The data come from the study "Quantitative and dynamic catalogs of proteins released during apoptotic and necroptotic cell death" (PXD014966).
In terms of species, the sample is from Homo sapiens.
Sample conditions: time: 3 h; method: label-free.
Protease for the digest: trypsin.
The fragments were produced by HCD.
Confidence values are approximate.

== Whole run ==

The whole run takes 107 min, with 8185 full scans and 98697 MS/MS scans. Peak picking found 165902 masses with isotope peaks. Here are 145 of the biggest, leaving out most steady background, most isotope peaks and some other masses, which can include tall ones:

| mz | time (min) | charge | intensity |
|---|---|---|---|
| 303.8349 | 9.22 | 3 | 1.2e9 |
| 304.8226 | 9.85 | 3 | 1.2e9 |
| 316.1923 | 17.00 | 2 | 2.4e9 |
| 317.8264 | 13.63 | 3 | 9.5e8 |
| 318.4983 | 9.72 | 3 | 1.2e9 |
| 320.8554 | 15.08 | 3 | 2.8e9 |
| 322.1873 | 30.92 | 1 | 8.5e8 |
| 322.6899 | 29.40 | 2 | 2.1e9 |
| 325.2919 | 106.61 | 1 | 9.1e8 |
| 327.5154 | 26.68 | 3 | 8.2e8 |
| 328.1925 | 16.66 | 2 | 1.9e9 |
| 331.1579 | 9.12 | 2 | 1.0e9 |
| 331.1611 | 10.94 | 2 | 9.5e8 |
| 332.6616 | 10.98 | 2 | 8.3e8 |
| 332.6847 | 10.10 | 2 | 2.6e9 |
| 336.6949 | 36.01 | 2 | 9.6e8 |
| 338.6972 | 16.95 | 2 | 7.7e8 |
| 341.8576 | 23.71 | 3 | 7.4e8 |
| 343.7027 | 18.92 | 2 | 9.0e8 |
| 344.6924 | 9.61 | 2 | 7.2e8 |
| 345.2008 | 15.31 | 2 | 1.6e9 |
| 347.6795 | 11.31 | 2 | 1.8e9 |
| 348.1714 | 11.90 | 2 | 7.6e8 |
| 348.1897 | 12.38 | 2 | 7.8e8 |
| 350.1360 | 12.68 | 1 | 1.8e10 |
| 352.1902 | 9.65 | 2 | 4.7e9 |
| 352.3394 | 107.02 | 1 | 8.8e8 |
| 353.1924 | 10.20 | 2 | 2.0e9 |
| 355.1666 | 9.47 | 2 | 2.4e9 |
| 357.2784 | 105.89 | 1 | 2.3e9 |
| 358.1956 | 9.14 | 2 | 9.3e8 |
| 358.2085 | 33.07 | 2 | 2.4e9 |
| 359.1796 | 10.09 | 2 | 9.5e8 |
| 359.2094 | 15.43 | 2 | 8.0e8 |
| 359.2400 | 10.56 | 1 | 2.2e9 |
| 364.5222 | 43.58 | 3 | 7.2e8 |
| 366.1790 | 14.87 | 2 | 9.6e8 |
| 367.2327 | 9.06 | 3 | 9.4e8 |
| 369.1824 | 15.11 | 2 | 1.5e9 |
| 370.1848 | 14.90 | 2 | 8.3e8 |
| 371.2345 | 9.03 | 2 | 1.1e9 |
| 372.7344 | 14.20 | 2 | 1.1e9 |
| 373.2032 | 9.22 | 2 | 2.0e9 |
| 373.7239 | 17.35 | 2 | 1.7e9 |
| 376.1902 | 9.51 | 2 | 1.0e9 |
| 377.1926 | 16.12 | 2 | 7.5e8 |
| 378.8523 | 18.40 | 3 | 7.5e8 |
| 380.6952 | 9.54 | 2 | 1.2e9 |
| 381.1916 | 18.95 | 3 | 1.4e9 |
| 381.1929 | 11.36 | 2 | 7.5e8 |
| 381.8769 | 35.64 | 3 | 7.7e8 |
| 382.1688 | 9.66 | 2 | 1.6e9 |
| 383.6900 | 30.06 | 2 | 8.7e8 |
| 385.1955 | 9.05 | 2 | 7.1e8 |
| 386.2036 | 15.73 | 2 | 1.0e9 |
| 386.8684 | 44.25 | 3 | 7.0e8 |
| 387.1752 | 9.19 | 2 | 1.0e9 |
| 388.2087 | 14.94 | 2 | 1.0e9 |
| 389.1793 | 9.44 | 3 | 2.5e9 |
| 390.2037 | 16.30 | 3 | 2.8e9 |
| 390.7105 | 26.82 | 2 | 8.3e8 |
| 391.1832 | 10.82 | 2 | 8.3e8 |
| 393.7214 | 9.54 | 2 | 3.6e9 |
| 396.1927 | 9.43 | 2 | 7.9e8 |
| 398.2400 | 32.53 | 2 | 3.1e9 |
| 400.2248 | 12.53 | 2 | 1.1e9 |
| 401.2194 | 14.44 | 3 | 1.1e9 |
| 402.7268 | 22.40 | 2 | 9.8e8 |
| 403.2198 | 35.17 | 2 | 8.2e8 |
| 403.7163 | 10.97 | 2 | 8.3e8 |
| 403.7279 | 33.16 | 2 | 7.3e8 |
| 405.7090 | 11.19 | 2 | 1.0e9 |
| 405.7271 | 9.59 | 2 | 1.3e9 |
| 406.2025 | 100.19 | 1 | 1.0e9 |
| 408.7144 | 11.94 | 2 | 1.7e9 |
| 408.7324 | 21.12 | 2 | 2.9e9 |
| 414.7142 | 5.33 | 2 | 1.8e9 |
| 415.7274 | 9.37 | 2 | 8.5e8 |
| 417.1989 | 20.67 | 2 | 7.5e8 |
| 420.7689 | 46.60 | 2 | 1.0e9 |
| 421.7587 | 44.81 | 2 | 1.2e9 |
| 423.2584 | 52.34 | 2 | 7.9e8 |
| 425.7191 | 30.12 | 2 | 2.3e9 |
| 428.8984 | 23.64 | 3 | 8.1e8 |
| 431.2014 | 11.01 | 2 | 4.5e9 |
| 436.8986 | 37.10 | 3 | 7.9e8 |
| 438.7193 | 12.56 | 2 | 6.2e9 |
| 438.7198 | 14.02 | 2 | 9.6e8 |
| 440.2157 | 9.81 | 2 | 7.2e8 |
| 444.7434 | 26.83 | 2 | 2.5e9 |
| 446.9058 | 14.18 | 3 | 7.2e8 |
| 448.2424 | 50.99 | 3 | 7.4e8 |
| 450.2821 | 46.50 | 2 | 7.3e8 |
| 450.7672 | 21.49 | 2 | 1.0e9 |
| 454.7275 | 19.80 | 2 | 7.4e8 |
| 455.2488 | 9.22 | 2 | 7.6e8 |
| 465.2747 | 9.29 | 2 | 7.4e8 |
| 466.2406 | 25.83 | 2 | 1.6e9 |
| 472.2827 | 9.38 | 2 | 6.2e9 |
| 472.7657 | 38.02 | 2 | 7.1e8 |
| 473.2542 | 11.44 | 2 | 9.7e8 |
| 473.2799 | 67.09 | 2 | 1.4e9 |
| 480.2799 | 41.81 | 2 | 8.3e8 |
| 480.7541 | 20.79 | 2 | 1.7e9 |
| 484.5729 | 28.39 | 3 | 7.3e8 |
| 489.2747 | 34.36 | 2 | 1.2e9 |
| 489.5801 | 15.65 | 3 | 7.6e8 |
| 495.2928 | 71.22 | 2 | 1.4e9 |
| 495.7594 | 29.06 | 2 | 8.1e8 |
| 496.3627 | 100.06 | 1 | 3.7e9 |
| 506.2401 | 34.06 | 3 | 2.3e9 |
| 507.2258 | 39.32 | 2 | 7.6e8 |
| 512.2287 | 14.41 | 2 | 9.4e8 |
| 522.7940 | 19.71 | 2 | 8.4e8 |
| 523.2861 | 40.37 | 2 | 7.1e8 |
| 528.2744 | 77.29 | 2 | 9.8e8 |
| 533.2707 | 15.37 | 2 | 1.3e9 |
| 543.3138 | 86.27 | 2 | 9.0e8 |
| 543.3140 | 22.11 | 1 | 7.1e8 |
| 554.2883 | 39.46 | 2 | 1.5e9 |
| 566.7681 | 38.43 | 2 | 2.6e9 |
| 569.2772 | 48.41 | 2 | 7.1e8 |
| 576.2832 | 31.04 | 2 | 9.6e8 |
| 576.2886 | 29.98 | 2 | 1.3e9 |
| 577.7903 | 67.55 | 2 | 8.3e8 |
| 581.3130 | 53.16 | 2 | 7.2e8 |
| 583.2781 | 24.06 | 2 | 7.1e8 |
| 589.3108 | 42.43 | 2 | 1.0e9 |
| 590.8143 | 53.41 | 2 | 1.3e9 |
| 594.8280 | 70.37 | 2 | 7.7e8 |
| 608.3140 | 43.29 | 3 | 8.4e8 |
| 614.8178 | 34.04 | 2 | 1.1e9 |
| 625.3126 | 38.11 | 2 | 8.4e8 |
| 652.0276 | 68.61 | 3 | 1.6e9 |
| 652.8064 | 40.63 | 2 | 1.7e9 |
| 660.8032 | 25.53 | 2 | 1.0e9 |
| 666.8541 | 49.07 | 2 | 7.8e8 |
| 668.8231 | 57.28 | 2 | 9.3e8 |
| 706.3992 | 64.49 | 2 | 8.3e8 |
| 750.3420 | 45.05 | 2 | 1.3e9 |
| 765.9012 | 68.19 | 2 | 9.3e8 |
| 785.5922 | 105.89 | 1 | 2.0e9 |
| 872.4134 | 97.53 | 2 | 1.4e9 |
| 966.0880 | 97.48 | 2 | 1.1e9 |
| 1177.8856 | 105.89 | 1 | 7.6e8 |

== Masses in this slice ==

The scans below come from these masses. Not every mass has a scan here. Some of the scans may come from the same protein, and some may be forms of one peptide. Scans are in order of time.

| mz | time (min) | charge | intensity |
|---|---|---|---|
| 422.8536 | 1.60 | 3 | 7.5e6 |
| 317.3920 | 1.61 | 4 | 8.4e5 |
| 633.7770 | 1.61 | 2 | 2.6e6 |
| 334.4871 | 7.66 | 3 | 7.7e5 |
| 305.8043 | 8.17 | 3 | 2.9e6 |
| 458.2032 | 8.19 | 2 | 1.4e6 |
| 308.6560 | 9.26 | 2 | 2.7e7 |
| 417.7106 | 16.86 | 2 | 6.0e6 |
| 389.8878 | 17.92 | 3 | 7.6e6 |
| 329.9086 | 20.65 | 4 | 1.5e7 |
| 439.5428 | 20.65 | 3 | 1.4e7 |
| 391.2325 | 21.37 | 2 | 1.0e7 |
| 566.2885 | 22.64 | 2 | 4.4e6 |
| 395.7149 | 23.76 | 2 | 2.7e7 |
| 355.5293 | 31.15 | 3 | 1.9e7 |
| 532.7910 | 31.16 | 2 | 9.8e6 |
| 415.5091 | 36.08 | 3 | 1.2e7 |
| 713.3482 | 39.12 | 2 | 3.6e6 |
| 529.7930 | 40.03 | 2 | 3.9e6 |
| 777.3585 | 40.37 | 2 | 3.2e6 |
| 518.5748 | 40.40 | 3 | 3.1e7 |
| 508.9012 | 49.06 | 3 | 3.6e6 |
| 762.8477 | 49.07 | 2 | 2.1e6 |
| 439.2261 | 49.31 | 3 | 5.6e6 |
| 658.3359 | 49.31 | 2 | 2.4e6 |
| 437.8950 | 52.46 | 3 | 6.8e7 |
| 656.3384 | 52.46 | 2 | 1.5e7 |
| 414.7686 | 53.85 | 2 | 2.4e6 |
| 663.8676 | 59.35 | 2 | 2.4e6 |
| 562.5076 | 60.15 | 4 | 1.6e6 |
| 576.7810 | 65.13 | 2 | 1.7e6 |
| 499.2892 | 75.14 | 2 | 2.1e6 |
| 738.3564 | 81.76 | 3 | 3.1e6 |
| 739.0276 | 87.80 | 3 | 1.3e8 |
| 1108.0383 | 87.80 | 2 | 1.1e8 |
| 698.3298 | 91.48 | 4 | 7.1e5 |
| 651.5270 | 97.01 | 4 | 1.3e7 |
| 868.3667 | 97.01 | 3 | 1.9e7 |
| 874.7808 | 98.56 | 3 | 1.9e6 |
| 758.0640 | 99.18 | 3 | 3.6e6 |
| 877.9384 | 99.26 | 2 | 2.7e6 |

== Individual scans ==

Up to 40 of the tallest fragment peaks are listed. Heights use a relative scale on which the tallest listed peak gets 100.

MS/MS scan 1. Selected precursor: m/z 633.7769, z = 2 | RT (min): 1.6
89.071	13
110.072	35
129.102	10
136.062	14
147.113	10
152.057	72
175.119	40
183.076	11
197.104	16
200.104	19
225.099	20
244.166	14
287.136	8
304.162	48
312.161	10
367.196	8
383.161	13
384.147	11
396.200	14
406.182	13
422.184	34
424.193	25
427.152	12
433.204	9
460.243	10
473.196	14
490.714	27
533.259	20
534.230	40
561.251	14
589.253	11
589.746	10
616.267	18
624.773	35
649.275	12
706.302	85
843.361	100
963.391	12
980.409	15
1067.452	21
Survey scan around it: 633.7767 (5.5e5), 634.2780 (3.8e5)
Shortlist:
1) AQSHHGSEEER - firm
Source protein: PX domain-containing protein kinase-like protein (PXK, Q7Z7A4)
Fragment assignments: immonium H 110.072 | y1 175.119 | b2-NH3 183.076 | internal SH-CO 197.104 | b2 200.104 | internal SH 225.099 | b3 287.136 | y2 304.162 | a4 396.200 | b4-H2O 406.182 | y7²⁺ 422.184 | b4 424.193 | y3 433.204 | b9-H2O²⁺ 473.196 | y8²⁺ 490.714 | a5 533.259 | y9²⁺ 534.230 | b5 561.251 | y10-H2O²⁺ 589.253 | y10-NH3²⁺ 589.746 | prec-H2O²⁺ 624.773 | y5 649.275 | y6 706.302 | y7 843.361 | b9 963.391 | y8 980.409 | y9 1067.452

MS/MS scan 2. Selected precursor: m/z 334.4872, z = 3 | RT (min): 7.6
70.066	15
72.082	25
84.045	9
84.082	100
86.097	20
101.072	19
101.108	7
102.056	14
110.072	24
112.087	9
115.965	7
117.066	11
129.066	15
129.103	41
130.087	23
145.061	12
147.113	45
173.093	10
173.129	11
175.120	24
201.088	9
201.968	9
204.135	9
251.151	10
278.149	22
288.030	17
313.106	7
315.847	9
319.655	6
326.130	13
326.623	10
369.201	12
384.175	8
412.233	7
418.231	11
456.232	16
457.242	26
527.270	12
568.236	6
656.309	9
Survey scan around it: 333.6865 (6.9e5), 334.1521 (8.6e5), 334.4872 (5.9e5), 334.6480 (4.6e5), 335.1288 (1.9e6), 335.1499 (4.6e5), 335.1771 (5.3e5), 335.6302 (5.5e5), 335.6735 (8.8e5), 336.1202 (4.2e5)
Shortlist:
1) SGAEEASGHR at M+1 - firm
Source protein: Nucleolar MIF4G domain-containing protein 1 (NOM1, Q5C9Z4)
Fragment assignments: immonium E-H2O 84.045 | immonium E 102.056 | immonium H 110.072 | immonium R-NH3 112.087 | a2 117.066 | b2 145.061 | y1 175.120 | y6-H2O²⁺ 319.655 | y3 369.201 | y7-H2O²⁺ 384.175 | y4 456.232 | y5 527.270 | y6 656.309

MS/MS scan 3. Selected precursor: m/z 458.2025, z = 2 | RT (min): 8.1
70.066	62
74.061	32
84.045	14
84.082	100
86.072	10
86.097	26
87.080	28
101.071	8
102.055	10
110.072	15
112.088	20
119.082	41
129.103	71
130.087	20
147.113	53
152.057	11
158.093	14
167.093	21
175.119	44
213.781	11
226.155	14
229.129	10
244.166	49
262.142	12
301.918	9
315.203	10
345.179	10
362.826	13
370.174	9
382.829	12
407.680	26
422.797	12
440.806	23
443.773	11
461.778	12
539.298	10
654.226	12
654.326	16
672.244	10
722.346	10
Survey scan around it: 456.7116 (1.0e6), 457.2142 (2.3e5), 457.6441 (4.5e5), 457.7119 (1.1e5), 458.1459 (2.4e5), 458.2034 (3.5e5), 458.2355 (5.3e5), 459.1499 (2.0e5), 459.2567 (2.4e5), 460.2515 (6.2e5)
Shortlist:
1) TC[Carbamidomethyl]DHSAPK - firm
Source protein: PX domain-containing protein kinase-like protein (PXK, Q7Z7A4)
Fragment assignments: immonium P 70.066 | a1 74.061 | immonium K-NH3 84.082 | immonium H 110.072 | y1-H2O 129.103 | y1-NH3 130.087 | y1 147.113 | y2-H2O 226.155 | y2 244.166 | y3 315.203 | y7²⁺ 407.680 | y5 539.298 | b6-H2O 654.226 | y6 654.326 | b6 672.244

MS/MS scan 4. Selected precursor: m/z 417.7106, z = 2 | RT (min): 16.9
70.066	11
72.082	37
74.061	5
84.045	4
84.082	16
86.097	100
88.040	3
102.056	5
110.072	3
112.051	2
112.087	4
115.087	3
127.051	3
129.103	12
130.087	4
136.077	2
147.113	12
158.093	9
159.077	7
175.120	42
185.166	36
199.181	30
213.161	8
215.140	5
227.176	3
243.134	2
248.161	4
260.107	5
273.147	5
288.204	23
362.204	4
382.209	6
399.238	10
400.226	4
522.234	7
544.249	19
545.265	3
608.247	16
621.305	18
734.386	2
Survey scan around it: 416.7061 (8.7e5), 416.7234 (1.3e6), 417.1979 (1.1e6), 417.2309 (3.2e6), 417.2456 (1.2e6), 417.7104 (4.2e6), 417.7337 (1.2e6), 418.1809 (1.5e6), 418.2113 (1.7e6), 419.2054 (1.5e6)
Shortlist:
1) LIGNM[Oxidation]DR - good
Source protein: PX domain-containing protein kinase-like protein (PXK, Q7Z7A4) (or a close relative)
Fragment assignments: immonium L/I 86.097 | immonium D 88.040 | immonium R-NH3 112.087 | y1-NH3 158.093 | y1 175.120 | a2 199.181 | b2 227.176 | y5-CH4SO 544.249 | b5 545.265 | y5 608.247

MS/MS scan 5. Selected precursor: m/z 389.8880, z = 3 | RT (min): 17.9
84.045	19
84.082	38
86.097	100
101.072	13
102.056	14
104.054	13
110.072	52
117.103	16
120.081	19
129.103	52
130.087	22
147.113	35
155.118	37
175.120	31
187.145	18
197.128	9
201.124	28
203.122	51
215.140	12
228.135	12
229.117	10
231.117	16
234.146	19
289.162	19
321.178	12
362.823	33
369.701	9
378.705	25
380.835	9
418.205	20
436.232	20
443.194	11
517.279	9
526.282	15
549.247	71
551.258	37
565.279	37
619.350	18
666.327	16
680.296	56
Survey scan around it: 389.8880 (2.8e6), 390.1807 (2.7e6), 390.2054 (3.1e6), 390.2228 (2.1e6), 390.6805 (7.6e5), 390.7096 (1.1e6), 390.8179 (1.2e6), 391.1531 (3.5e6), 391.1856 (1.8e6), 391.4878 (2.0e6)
Shortlist:
1) VQALHSAVQSK - firm
Source protein: Calpain-7 (CAPN7, Q9Y6W3)
Fragment assignments: immonium Q-NH3 84.045 | immonium K-NH3 84.082 | immonium L/I 86.097 | immonium Q 101.072 | immonium H 110.072 | y1-H2O 129.103 | y1-NH3 130.087 | y1 147.113 | b2 228.135 | y2 234.146 | y7-H2O²⁺ 369.701 | y7²⁺ 378.705 | y10-NH3²⁺ 526.282 | y6 619.350

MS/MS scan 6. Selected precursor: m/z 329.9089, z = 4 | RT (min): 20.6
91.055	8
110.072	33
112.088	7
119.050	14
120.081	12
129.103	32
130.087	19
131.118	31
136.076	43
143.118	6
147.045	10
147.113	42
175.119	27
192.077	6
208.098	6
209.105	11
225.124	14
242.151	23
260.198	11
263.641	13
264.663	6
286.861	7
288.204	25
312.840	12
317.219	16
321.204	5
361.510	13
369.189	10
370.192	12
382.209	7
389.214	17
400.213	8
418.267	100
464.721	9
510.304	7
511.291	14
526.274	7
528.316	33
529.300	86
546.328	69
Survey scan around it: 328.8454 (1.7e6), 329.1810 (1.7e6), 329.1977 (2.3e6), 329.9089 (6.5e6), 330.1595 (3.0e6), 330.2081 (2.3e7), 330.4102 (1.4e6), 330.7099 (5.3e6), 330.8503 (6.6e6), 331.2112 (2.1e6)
Shortlist:
1) YAHQSGFHVDR - good
Source protein: Isoleucine--tRNA ligase, cytoplasmic (IARS1, P41252)
Fragment assignments: immonium H 110.072 | immonium R-NH3 112.088 | immonium F 120.081 | immonium Y 136.076 | y1 175.119 | y4²⁺ 263.641 | y9³⁺ 361.510 | y3 389.214 | y8-NH3²⁺ 464.721 | y4 526.274

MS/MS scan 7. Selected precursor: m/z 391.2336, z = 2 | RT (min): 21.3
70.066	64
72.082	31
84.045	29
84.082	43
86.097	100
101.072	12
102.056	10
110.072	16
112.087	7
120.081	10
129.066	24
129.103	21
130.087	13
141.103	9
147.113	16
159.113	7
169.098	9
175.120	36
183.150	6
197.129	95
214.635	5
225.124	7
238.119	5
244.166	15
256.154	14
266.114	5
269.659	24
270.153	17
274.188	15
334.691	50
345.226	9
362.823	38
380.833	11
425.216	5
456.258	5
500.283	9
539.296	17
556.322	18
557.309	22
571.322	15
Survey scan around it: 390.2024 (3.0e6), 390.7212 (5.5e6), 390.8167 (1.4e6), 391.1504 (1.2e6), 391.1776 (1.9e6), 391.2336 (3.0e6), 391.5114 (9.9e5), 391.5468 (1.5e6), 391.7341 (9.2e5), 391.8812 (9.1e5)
Shortlist:
1) LPAGAGAPK - firm
Source protein: Tumor necrosis factor ligand superfamily member 13B (TNFSF13B, Q9Y275)
Fragment assignments: immonium P 70.066 | immonium K-NH3 84.082 | immonium L/I 86.097 | y1-H2O 129.103 | y1-NH3 130.087 | y1 147.113 | a2 183.150 | y2 244.166 | y8²⁺ 334.691 | internal PAGAGA 425.216 | y6 500.283 | y7 571.322

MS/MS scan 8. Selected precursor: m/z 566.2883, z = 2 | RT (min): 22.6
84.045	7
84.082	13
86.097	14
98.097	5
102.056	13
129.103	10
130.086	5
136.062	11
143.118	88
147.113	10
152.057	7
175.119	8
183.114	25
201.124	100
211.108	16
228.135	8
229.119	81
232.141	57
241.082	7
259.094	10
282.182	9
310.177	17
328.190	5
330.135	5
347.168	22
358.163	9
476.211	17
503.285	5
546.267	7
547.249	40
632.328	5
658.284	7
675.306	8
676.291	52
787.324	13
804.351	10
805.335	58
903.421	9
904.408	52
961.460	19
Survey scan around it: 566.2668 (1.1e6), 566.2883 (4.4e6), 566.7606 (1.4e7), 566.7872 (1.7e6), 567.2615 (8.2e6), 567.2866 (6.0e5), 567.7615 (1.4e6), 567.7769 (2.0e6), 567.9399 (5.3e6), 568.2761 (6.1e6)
Shortlist:
1) [Carbamidomethyl]-LGGSQEDQIK - fair
Source protein: Transaldolase (TALDO1, P37837), if the peptide is right
Fragment assignments: immonium E-H2O 84.045 | immonium K-NH3 84.082 | immonium L/I 86.097 | immonium E 102.056 | y1-H2O 129.103 | y1-NH3 130.086 | a1 143.118 | y1 147.113 | b2 228.135 | y4 503.285 | y5 632.328 | y9 961.460

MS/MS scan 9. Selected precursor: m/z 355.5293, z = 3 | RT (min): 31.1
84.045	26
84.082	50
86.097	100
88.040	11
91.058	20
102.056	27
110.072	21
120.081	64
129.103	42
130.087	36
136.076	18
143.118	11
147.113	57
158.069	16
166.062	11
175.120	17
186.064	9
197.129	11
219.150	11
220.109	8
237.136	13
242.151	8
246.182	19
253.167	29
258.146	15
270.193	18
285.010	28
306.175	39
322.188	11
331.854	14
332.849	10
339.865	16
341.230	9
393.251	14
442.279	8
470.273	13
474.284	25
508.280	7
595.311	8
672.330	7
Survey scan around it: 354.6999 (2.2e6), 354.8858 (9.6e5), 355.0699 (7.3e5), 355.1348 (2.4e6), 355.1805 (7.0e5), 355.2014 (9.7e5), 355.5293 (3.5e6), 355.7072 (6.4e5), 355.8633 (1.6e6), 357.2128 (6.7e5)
Shortlist:
1) LRAESDFVK - firm
Source protein: Ribosomal RNA processing protein 1 homolog B (RRP1B, Q14684)
Fragment assignments: immonium E-H2O 84.045 | immonium K-NH3 84.082 | immonium L/I 86.097 | immonium D 88.040 | immonium E 102.056 | immonium F 120.081 | y1-H2O 129.103 | y1-NH3 130.087 | y1 147.113 | y3²⁺ 197.129 | y2 246.182 | b2-NH3 253.167 | b2 270.193 | b3 341.230 | y3 393.251 | a4 442.279 | b4 470.273 | y4 508.280 | y5 595.311 | b6 672.330

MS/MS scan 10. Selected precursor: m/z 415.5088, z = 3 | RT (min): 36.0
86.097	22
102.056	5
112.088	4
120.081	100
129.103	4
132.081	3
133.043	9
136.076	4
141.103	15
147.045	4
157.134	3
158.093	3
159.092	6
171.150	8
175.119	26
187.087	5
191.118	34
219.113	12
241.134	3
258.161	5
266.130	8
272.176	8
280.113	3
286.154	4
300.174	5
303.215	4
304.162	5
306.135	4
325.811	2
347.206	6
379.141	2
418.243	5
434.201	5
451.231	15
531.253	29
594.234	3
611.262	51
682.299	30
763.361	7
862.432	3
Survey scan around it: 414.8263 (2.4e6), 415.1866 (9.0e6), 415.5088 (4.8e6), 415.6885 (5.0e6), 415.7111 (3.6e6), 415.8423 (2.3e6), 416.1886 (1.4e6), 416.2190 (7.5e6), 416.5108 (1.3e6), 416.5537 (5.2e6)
Shortlist:
1) LAPEYEAAATR + an iron(III) ion in place of three protons (+52.911 Da) (site open) - tentative
Source protein: Protein disulfide-isomerase A3 (PDIA3, P30101), if the peptide is right
Fragment assignments: immonium L/I 86.097 | immonium E 102.056 | immonium R-NH3 112.088 | immonium Y 136.076 | a2 157.134 | y1-NH3 158.093 | y1 175.119 | y2-H2O 258.161 | y3 347.206 | y4 418.243 | y7-H2O 763.361

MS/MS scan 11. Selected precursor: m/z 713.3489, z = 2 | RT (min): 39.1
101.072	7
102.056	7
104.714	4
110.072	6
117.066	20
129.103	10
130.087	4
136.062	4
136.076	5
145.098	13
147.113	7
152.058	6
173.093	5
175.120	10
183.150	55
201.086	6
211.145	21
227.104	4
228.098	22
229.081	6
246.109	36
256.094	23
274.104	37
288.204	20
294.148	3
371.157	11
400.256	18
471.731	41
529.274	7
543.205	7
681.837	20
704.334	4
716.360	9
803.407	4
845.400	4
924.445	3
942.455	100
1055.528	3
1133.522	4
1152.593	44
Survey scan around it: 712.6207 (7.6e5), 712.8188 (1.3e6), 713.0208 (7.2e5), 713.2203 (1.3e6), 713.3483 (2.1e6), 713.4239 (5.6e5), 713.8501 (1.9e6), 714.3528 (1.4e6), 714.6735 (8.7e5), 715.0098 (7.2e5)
Shortlist:
1) [Carbamidomethyl]-SEPIPESNDGPVK - fair
Source protein: Protein disulfide-isomerase A3 (PDIA3, P30101), if the peptide is right
Fragment assignments: immonium E 102.056 | a1 117.066 | y1-H2O 129.103 | y1-NH3 130.087 | y1 147.113 | internal PI-CO 183.150 | internal PI 211.145 | internal EP 227.104 | a2 246.109 | b2-H2O 256.094 | b2 274.104 | b3 371.157 | y4 400.256 | y9²⁺ 471.731 | internal PESND 543.205 | y7 716.360 | y8 845.400 | y9-H2O 924.445 | y9 942.455 | y11 1152.593

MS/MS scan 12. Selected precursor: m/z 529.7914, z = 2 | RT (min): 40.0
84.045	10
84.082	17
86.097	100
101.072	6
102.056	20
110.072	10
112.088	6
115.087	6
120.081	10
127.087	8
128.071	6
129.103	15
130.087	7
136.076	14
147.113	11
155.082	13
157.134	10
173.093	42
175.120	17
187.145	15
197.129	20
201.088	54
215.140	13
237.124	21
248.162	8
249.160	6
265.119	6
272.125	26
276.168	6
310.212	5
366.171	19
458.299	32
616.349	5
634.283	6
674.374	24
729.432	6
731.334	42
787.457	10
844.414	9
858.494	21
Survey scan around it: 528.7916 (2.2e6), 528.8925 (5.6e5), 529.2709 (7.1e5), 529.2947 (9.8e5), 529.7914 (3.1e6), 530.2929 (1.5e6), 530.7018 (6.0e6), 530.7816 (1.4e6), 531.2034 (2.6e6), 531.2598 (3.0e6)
Shortlist:
1) AEALSEPLTK - firm
Source protein: Calpain-7 (CAPN7, Q9Y6W3)
Fragment assignments: immonium E-H2O 84.045 | immonium K-NH3 84.082 | immonium L/I 86.097 | immonium E 102.056 | y1-H2O 129.103 | y1-NH3 130.087 | y1 147.113 | a2 173.093 | internal LT-CO 187.145 | internal LT-H2O 197.129 | b2 201.088 | internal LT 215.140 | y2 248.162 | b3 272.125 | y4 458.299 | y6 674.374 | y7 787.457 | y8 858.494

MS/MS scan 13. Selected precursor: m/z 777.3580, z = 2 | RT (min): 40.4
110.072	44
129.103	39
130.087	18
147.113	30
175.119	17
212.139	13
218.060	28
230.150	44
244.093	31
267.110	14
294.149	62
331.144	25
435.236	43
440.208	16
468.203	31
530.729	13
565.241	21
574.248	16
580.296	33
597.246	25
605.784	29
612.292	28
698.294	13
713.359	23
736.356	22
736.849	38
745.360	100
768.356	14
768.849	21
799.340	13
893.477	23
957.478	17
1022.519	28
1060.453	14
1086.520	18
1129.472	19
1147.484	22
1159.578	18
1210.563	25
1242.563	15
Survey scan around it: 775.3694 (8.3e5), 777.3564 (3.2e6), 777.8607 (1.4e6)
Shortlist:
1) C[Carbamidomethyl]GIHETTFNSIM[Oxidation]K - firm
Source protein: Actin, cytoplasmic 2 (ACTG1, P63261) (or a close relative)
Fragment assignments: immonium H 110.072 | y1-H2O 129.103 | y1-NH3 130.087 | y1 147.113 | b2 218.060 | y2-CH4SO 230.150 | internal HE 267.110 | y2 294.149 | b3 331.144 | a4 440.208 | b4 468.203 | b9²⁺ 530.729 | b10-H2O²⁺ 565.241 | b10²⁺ 574.248 | y10-CH4SO²⁺ 580.296 | b5 597.246 | y10²⁺ 612.292 | b6 698.294 | prec-CH4SO²⁺ 745.360 | prec-H2O²⁺ 768.356 | prec-NH3²⁺ 768.849 | b7 799.340 | y8-CH4SO 893.477 | y8 957.478 | y9-CH4SO 1022.519 | b9 1060.453 | y9 1086.520 | b10-H2O 1129.472 | b10 1147.484 | y10-CH4SO 1159.578 | b11-H2O 1242.563

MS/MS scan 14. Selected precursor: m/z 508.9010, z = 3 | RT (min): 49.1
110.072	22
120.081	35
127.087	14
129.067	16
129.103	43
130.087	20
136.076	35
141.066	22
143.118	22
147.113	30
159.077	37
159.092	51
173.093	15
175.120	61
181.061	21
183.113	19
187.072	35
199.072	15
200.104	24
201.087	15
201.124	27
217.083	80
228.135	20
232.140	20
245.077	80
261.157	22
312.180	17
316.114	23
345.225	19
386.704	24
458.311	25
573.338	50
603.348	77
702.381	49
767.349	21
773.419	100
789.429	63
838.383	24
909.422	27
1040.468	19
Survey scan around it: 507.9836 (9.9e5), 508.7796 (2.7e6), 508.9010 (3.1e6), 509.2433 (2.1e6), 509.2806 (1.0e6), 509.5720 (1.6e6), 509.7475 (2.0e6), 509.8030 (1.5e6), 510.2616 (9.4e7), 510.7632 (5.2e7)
Shortlist:
1) GEVAQMAAYYEHR - firm
Source protein: Replication factor C subunit 3 (RFC3, P40938)
Fragment assignments: immonium H 110.072 | immonium Y 136.076 | a2 159.077 | y1 175.120 | b2 187.072 | y2 312.180 | y5 767.349 | y6 838.383 | y7 909.422 | y8 1040.468

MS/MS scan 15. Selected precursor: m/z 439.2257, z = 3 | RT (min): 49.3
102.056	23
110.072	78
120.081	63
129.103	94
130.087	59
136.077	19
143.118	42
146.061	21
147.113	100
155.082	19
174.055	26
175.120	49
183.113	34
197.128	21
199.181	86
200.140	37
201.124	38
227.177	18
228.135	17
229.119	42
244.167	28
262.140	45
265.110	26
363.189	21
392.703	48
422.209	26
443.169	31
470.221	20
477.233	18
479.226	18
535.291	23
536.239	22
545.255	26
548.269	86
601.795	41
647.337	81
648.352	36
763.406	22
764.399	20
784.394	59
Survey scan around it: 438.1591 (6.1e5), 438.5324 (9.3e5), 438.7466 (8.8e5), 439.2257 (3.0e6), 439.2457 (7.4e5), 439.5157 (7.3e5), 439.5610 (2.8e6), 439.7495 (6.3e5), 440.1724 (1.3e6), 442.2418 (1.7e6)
Shortlist:
1) ILDW[Trp->Kynurenin]HVANTDK - good
Source protein: Transaldolase (TALDO1, P37837)
Fragment assignments: immonium H 110.072 | y1-H2O 129.103 | y1-NH3 130.087 | y1 147.113 | a2 199.181 | internal LD-CO 201.124 | b2 227.177 | internal LD 229.119 | y2 262.140 | y3 363.189 | y7²⁺ 392.703 | internal DW[Trp->Kynurenin]H 443.169 | y4 477.233 | y8-NH3²⁺ 479.226 | y9²⁺ 545.255 | y5 548.269 | y10²⁺ 601.795 | y6 647.337 | y7 784.394

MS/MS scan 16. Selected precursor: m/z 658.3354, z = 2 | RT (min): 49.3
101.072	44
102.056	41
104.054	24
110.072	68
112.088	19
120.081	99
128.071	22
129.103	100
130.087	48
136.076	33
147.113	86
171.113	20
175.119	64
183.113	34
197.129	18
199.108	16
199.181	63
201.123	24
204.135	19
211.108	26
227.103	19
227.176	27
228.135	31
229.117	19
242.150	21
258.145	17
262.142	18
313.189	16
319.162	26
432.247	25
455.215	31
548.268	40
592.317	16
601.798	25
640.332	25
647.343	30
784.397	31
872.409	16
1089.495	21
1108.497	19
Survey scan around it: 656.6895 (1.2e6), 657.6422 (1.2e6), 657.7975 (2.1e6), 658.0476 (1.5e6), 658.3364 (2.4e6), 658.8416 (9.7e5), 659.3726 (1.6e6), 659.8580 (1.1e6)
Same neutral mass as scan 15, at another charge and at about the same time. Recurring here: that scan's b2, y1, y2, y5, y6, y7 and y10²⁺.
Shortlist:
1) ILDW[Trp->Kynurenin]HVANTDK - good
Source protein: Transaldolase (TALDO1, P37837)
Fragment assignments: immonium H 110.072 | y1-H2O 129.103 | y1-NH3 130.087 | y1 147.113 | a2 199.181 | b2 227.176 | y2 262.142 | y5 548.268 | y10²⁺ 601.798 | y6 647.343 | y7 784.397 | y9 1089.495

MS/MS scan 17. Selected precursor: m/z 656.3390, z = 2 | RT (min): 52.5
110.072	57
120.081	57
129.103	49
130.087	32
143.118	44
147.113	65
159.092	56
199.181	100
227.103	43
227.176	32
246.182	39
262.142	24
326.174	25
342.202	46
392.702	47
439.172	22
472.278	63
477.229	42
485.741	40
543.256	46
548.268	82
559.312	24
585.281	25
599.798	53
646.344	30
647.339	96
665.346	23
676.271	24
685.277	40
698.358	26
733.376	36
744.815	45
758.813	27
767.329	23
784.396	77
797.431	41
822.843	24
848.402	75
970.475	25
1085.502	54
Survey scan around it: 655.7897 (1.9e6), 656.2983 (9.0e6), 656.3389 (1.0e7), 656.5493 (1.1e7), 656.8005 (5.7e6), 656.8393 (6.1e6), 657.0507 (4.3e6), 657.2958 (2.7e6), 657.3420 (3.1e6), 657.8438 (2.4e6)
Relative to scan 15, the neutral mass is about 3.99 Da lighter. Shared peaks include that scan's b2, y1, y2, y4, y5, y6, y7 and y7²⁺. Shifted by that mass, divided by the ion's charge: that scan's y9²⁺ to 543.256, y10²⁺ to 599.798.
Shortlist:
1) ILDWHVANTDK - firm
Source protein: Transaldolase (TALDO1, P37837)
Fragment assignments: immonium H 110.072 | y1-H2O 129.103 | y1-NH3 130.087 | y1 147.113 | immonium W 159.092 | a2 199.181 | b2 227.176 | y2 262.142 | b3 342.202 | y7²⁺ 392.702 | internal DWH 439.172 | y4 477.229 | y8²⁺ 485.741 | y9²⁺ 543.256 | y5 548.268 | y10²⁺ 599.798 | y6 647.339 | b5 665.346 | y7 784.396 | y8 970.475 | y9 1085.502

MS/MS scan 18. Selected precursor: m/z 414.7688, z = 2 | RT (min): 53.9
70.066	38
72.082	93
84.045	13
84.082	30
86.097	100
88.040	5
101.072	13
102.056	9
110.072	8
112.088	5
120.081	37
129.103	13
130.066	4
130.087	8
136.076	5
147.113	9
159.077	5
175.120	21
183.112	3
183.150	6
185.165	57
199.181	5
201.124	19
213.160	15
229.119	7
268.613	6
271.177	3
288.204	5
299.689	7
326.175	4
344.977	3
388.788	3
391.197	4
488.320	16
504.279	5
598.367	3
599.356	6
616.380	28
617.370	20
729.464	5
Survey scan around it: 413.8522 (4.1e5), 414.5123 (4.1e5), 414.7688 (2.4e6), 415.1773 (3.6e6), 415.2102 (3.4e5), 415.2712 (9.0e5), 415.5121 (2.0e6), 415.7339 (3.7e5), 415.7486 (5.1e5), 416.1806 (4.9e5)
Shortlist:
1) VLQSLLR - good
Source protein: G1/S-specific cyclin-D3 (CCND3, P30281)
Fragment assignments: immonium V 72.082 | immonium Q-NH3 84.045 | immonium L/I 86.097 | immonium Q 101.072 | immonium R-NH3 112.088 | y1 175.120 | internal SL-H2O 183.112 | a2 185.165 | internal SL 201.124 | b2 213.160 | y2-NH3 271.177 | y2 288.204 | y5-H2O²⁺ 299.689 | y4 488.320 | y5-H2O 598.367 | y5-NH3 599.356 | y5 616.380 | y6 729.464

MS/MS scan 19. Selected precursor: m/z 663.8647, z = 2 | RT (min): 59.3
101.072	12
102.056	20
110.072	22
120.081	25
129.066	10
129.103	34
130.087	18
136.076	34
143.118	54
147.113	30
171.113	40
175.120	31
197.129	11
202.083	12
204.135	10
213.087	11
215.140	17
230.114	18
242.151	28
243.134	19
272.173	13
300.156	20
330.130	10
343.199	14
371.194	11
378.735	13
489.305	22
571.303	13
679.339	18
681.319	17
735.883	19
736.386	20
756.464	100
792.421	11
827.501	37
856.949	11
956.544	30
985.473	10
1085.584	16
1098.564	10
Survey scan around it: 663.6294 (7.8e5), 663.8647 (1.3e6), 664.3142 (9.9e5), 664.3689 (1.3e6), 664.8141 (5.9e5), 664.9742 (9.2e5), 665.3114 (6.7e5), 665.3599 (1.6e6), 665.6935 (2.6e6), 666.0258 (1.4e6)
Shortlist:
1) AGLEEAPAVTAGLK - firm
Source protein: Tumor necrosis factor ligand superfamily member 13B (TNFSF13B, Q9Y275)
Fragment assignments: a2 101.072 | immonium E 102.056 | b2 129.066 | y1-H2O 129.103 | y1-NH3 130.087 | y1 147.113 | internal TAG 230.114 | b3 242.151 | internal GLE 300.156 | internal EEA 330.130 | a4 343.199 | b4 371.194 | y8²⁺ 378.735 | y5 489.305 | y8 756.464 | y9 827.501 | y10 956.544 | y11 1085.584

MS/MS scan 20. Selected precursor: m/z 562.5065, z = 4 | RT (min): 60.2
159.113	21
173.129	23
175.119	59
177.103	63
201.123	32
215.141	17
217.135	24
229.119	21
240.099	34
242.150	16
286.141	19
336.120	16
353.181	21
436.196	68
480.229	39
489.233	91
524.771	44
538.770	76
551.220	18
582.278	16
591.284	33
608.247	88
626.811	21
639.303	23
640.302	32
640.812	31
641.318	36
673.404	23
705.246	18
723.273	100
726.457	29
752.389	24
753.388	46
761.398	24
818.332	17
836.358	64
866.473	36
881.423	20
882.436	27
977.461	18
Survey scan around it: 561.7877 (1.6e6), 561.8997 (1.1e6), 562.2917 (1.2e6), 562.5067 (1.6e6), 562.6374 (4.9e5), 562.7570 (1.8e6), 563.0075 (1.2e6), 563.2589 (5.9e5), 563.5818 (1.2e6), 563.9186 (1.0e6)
Shortlist:
1) GFPYGHLHASNVMLDGDTC[Carbamidomethyl]R - good
Source protein: PX domain-containing protein kinase-like protein (PXK, Q7Z7A4)
Fragment assignments: y1 175.119 | a2 177.103 | internal LDG 286.141 | y3 436.196 | y4 551.220 | b11-H2O²⁺ 582.278 | b11²⁺ 591.284 | y5 608.247 | b12²⁺ 640.812 | b12²⁺ isotope 641.318 | y6 723.273 | y7 836.358

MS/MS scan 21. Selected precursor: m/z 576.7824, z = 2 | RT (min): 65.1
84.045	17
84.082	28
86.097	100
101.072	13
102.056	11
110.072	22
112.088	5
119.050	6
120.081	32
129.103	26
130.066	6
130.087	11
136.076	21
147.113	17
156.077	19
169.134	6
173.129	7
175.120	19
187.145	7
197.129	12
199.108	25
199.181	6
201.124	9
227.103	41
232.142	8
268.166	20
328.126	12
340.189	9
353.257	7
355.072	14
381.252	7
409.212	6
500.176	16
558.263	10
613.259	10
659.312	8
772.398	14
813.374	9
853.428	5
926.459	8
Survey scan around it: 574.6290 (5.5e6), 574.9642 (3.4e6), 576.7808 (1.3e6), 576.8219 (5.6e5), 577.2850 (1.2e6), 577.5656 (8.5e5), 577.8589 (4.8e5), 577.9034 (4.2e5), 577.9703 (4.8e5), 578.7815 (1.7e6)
Shortlist:
1) PELSLLGDGDH - firm
Source protein: Isoamyl acetate-hydrolyzing esterase 1 homolog (IAH1, Q2TAA2)
Fragment assignments: immonium E-H2O 84.045 | immonium L/I 86.097 | immonium E 102.056 | immonium H 110.072 | y1 156.077 | internal LS-CO 173.129 | a2 199.108 | internal LS 201.124 | b2 227.103 | y3 328.126 | b3 340.189 | b4-H2O 409.212 | y5 500.176 | y6 613.259 | y8 813.374 | y9 926.459

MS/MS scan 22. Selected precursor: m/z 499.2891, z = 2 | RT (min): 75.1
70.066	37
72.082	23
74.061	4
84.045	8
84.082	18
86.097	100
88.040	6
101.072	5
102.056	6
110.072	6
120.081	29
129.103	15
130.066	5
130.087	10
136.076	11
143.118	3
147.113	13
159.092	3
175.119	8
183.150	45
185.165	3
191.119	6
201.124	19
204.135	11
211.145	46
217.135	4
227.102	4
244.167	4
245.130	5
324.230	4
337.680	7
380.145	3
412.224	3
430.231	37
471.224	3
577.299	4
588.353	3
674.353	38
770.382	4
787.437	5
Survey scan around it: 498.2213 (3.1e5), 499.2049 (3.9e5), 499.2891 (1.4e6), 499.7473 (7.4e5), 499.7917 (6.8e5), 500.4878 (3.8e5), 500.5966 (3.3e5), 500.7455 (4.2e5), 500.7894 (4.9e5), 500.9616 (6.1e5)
Shortlist:
1) LPIPFPEGK - firm
Source protein: Serine/threonine-protein kinase VRK2 (VRK2, Q86Y07)
Fragment assignments: immonium P 70.066 | immonium E-H2O 84.045 | immonium K-NH3 84.082 | immonium L/I 86.097 | immonium E 102.056 | immonium F 120.081 | y1-H2O 129.103 | y1-NH3 130.087 | y1 147.113 | a2 183.150 | y2 204.135 | b2 211.145 | internal PF-CO 217.135 | internal PE 227.102 | internal PF 245.130 | b3 324.230 | y6²⁺ 337.680 | y4-H2O 412.224 | y4 430.231 | internal PFPE 471.224 | y5 577.299 | y6 674.353 | y7 787.437

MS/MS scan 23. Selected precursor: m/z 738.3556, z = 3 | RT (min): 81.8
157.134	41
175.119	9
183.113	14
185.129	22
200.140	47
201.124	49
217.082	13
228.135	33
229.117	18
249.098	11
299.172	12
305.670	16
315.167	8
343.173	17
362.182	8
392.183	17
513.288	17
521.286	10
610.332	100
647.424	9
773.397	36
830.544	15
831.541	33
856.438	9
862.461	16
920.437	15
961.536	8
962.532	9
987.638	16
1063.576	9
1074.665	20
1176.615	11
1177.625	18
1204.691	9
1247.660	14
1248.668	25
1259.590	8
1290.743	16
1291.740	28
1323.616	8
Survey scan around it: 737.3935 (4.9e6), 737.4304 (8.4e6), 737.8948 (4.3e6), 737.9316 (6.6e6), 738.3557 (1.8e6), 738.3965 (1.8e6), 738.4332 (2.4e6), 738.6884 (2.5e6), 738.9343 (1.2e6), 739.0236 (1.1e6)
Shortlist:
1) DLYANTVLSGGTTM[Oxidation]YPGIAD[Dehydrated]R - tentative
Source protein: Actin, cytoplasmic 2 (ACTG1, P63261) (or a close relative), if the peptide is right
Fragment assignments: y1 175.119 | a2 201.124 | b2 229.117 | y6²⁺ 305.670 | internal NTV 315.167 | y3 343.173 | b3 392.183 | y6 610.332 | y7 773.397 | y8-CH4SO 856.438 | y8 920.437

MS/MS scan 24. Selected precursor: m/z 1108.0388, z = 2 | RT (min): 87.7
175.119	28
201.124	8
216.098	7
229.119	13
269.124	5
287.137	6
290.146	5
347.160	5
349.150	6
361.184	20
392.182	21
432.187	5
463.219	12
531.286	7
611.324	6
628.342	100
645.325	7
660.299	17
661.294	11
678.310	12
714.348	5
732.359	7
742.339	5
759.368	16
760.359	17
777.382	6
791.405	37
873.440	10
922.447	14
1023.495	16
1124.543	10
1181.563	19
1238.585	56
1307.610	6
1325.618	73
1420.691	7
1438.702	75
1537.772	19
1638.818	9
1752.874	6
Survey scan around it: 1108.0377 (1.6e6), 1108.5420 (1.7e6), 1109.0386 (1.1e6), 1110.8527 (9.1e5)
Shortlist:
1) DLYANTVLSGGTTMYPGIADR - firm
Source protein: Actin, cytoplasmic 2 (ACTG1, P63261) (or a close relative)
Fragment assignments: y1 175.119 | a2 201.124 | internal NT 216.098 | b2 229.119 | internal ANT-H2O 269.124 | internal ANT 287.137 | y2 290.146 | internal YAN 349.150 | y3 361.184 | b3 392.182 | b4 463.219 | y5 531.286 | y6 628.342 | b6-H2O 660.299 | b6 678.310 | b7-H2O 759.368 | b7-NH3 760.359 | b7 777.382 | y7 791.405 | b8-NH3 873.440 | y8 922.447 | y9 1023.495 | y10 1124.543 | y11 1181.563 | y12 1238.585 | y13-H2O 1307.610 | y13 1325.618 | y14-H2O 1420.691 | y14 1438.702 | y15 1537.772 | y16 1638.818 | y17 1752.874

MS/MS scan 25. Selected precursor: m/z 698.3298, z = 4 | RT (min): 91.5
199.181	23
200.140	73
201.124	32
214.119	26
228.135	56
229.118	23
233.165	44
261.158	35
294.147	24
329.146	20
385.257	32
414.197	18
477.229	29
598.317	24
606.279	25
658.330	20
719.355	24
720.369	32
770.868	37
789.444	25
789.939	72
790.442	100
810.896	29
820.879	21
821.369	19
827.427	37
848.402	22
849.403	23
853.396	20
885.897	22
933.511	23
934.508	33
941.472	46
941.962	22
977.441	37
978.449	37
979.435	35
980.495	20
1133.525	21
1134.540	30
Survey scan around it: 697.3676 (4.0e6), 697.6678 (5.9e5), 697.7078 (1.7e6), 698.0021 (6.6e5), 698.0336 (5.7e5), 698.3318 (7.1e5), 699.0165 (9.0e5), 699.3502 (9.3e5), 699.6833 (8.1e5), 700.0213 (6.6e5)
Shortlist:
1) LFQPSFLGMESC[Carbamidomethyl]GIHETTFNSIM[Oxidation]K - tentative
2) LFQPSFLGM[Oxidation]ESC[Carbamidomethyl]GIHETTFNSIMK - speculative
Source protein: Actin, cytoplasmic 2 (ACTG1, P63261) (or a close relative), if the peptide is right
Fragment assignments (first sequence): a2 233.165 | b2 261.158 | y2 294.147 | y4-NH3 477.229 | b6 720.369 | y14²⁺ 820.879 | y17²⁺ 979.435 | b10-NH3 1133.525

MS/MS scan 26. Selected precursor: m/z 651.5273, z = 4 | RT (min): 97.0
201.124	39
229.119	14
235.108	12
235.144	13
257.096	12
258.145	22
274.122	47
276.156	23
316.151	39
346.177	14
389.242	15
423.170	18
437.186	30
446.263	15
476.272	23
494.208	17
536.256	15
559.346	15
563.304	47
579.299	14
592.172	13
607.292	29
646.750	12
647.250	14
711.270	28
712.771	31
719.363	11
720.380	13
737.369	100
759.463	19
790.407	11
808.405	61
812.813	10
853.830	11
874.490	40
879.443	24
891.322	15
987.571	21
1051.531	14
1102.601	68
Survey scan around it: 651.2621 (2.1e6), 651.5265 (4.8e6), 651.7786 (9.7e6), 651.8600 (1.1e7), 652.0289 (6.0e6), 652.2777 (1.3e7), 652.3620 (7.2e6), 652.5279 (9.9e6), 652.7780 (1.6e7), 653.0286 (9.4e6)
Shortlist:
1) LC[Carbamidomethyl]YVALDFEQEMATAASSSSLEK, carrying an iron(III) ion in place of three protons (+52.911 Da) at an undetermined site - good
Source protein: Actin, cytoplasmic 2 (ACTG1, P63261) (or a close relative)
Fragment assignments: internal SL 201.124 | y2-H2O 258.145 | b2 274.122 | y2 276.156 | y3 389.242 | internal C[Carbamidomethyl]YV 423.170 | b3 437.186 | y4 476.272 | internal C[Carbamidomethyl]YVA 494.208 | b4 536.256 | y5 563.304 | a5 579.299 | b5 607.292 | y7-H2O 719.363 | b6 720.380 | y7 737.369 | y8 808.405 | y9 879.443 | y11 1051.531

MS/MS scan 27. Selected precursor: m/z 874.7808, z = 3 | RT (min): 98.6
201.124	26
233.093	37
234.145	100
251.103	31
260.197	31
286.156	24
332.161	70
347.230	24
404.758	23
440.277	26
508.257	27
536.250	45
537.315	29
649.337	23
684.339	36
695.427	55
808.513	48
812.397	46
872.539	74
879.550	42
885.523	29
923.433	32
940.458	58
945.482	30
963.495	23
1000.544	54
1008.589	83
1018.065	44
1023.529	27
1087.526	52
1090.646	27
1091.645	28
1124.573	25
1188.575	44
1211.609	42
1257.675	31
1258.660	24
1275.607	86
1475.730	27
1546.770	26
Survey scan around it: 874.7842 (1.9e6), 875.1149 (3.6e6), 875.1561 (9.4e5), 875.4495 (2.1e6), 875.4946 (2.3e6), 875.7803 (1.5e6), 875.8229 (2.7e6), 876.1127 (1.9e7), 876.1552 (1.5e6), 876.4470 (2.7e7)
Shortlist:
1) YSVWIGGSILASLSTFQQM[Oxidation]W[Trp->Kynurenin]ISK - good
Source protein: Actin, cytoplasmic 2 (ACTG1, P63261) (or a close relative)
Fragment assignments: internal SI 201.124 | b2-H2O 233.093 | y2 234.145 | b2 251.103 | internal VW 286.156 | b3-H2O 332.161 | y3 347.230 | a4 508.257 | b4 536.250 | b5 649.337 | y5 684.339 | y6 812.397 | y7-NH3 923.433 | y7 940.458 | b9-H2O 945.482 | b9 963.495 | y8-CH4SO 1023.529 | y8 1087.526 | y9-CH4SO 1124.573 | y9 1188.575 | y10-CH4SO 1211.609 | y10 1275.607 | y12 1475.730 | y13 1546.770

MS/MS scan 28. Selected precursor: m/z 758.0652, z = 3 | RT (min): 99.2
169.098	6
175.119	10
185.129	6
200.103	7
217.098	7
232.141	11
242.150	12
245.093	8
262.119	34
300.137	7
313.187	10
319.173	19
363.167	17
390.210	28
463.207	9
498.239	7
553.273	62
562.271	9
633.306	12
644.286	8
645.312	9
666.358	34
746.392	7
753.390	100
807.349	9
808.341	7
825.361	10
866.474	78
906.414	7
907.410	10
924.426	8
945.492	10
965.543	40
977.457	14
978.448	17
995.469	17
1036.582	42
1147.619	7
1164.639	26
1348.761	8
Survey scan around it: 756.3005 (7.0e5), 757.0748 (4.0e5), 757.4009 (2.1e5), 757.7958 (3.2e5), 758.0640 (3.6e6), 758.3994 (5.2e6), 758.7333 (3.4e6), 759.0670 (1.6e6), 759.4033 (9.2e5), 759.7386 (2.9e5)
Shortlist:
1) FNTPAMYVAIQAVLSLYASGR - firm
Source protein: Actin, cytoplasmic 2 (ACTG1, P63261) (or a close relative)
Fragment assignments: internal PA 169.098 | y1 175.119 | internal AI 185.129 | internal QA 200.103 | y2 232.141 | internal IQ 242.150 | b2-NH3 245.093 | b2 262.119 | internal PAM 300.137 | internal AIQ 313.187 | y3 319.173 | b3 363.167 | y4 390.210 | y5 553.273 | internal PAMYV 562.271 | internal PAMYVA 633.306 | b6-H2O 644.286 | y6 666.358 | y7 753.390 | b7-H2O 807.349 | b7-NH3 808.341 | b7 825.361 | y8 866.474 | b8-H2O 906.414 | b8-NH3 907.410 | b8 924.426 | y9 965.543 | b9-H2O 977.457 | b9-NH3 978.448 | b9 995.469 | y10 1036.582 | y11-NH3 1147.619 | y11 1164.639 | y13 1348.761

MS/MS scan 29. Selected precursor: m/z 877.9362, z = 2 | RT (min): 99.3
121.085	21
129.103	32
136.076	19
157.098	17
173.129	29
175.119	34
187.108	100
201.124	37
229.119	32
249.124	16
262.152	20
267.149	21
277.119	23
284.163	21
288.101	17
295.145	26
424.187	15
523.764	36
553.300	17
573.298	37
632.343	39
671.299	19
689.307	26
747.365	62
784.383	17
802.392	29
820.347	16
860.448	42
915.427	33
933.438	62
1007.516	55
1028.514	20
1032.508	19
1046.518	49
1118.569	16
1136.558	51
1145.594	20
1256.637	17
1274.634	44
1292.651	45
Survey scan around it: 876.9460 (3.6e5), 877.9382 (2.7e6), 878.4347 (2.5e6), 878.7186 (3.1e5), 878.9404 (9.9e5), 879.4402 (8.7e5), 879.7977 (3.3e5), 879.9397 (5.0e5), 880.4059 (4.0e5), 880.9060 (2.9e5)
Shortlist:
1) ISDTGSAGLMLVEFFAP - firm
Source protein: Protein disulfide-isomerase A3 (PDIA3, P30101)
Fragment assignments: a2 173.129 | y2 187.108 | b2 201.124 | internal EFF 424.187 | b8-H2O 671.299 | b8 689.307 | b9-H2O 784.383 | b9 802.392 | b10-H2O 915.427 | b10 933.438 | b11-H2O 1028.514 | b11 1046.518 | b12 1145.594 | b13-H2O 1256.637 | b13 1274.634

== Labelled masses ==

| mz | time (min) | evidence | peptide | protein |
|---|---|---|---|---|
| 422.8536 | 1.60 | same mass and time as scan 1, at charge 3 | AQSHHGSEEER | PXK |
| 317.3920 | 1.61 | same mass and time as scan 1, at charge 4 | AQSHHGSEEER | PXK |
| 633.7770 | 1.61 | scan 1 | AQSHHGSEEER | PXK |
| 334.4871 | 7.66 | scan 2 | SGAEEASGHR at M+1 | NOM1 |
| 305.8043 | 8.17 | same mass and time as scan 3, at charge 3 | TC[Carbamidomethyl]DHSAPK | PXK |
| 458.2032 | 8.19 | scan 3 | TC[Carbamidomethyl]DHSAPK | PXK |
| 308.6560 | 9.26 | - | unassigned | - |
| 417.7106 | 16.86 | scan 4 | LIGNM[Oxidation]DR | PXK (or a close relative) |
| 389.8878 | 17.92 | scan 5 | VQALHSAVQSK | CAPN7 |
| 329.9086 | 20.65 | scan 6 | YAHQSGFHVDR | IARS1 |
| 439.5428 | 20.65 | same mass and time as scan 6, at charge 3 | YAHQSGFHVDR | IARS1 |
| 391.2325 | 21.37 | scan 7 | LPAGAGAPK | TNFSF13B |
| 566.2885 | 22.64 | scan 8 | [Carbamidomethyl]-LGGSQEDQIK (uncertain) | TALDO1, if the peptide is right |
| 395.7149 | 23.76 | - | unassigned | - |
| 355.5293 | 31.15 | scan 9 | LRAESDFVK | RRP1B |
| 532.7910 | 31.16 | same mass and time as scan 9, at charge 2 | LRAESDFVK | RRP1B |
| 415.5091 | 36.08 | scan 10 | LAPEYEAAATR plus an iron(III) ion in place of three protons (+52.911 Da), site not determined (only a guess) | PDIA3, if the peptide is right |
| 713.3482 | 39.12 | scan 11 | [Carbamidomethyl]-SEPIPESNDGPVK (uncertain) | PDIA3, if the peptide is right |
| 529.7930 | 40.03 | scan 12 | AEALSEPLTK | CAPN7 |
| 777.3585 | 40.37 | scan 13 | C[Carbamidomethyl]GIHETTFNSIM[Oxidation]K | ACTG1 (or a close relative) |
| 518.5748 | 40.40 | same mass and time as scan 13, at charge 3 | C[Carbamidomethyl]GIHETTFNSIM[Oxidation]K | ACTG1 (or a close relative) |
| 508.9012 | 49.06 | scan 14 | GEVAQMAAYYEHR | RFC3 |
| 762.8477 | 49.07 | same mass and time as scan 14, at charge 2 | GEVAQMAAYYEHR | RFC3 |
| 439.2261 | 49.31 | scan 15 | ILDW[Trp->Kynurenin]HVANTDK | TALDO1 |
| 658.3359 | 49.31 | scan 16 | ILDW[Trp->Kynurenin]HVANTDK | TALDO1 |
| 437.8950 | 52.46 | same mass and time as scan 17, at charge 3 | ILDWHVANTDK | TALDO1 |
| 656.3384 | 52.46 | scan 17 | ILDWHVANTDK | TALDO1 |
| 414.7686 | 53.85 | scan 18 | VLQSLLR | CCND3 |
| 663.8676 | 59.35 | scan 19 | AGLEEAPAVTAGLK | TNFSF13B |
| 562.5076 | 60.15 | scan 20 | GFPYGHLHASNVMLDGDTC[Carbamidomethyl]R | PXK |
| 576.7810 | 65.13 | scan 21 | PELSLLGDGDH | IAH1 |
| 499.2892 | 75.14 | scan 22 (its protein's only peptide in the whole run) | LPIPFPEGK | VRK2 (rests on one peptide) |
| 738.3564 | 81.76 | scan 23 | DLYANTVLSGGTTM[Oxidation]YPGIAD[Dehydrated]R (only a guess) | ACTG1 (or a close relative), if the peptide is right |
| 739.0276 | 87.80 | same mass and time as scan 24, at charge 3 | DLYANTVLSGGTTMYPGIADR | ACTG1 (or a close relative) |
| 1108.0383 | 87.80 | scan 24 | DLYANTVLSGGTTMYPGIADR | ACTG1 (or a close relative) |
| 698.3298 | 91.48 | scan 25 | LFQPSFLGMESC[Carbamidomethyl]GIHETTFNSIM[Oxidation]K (only a guess) | ACTG1 (or a close relative), if the peptide is right |
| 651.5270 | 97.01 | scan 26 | LC[Carbamidomethyl]YVALDFEQEMATAASSSSLEK with an iron(III) ion in place of three protons (+52.911 Da) (unlocalised) | ACTG1 (or a close relative) |
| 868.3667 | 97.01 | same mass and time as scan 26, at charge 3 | LC[Carbamidomethyl]YVALDFEQEMATAASSSSLEK + an iron(III) ion in place of three protons (+52.911 Da) (site open) | ACTG1 (or a close relative) |
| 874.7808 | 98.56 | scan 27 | YSVWIGGSILASLSTFQQM[Oxidation]W[Trp->Kynurenin]ISK | ACTG1 (or a close relative) |
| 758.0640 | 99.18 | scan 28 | FNTPAMYVAIQAVLSLYASGR | ACTG1 (or a close relative) |
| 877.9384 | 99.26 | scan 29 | ISDTGSAGLMLVEFFAP | PDIA3 |

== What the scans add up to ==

- Scans 1, 3, 4 and 20: 4 peptides of PX domain-containing protein kinase-like protein (PXK, Q7Z7A4). These scans cover residues 80-86, 283-302, 446-456 and 569-576 of its 578 residues. 1 of the peptides could also come from a close relative.
- Scans 5 and 12: 2 peptides of Calpain-7 (CAPN7, Q9Y6W3). These scans cover residues 64-74 and 147-156 of its 813 residues.
- Scans 7 and 19: 2 peptides of Tumor necrosis factor ligand superfamily member 13B (TNFSF13B, Q9Y275). These scans cover residues 91-113 of its 285 residues.
- Scans 13, 24, 26, 27 and 28: 5 peptides of Actin, cytoplasmic 2 (ACTG1, P63261). These scans cover residues 127-147, 216-238, 272-284, 292-312 and 337-359 of its 375 residues. Each could also come from a close relative. Scans 23 and 25 may belong here too.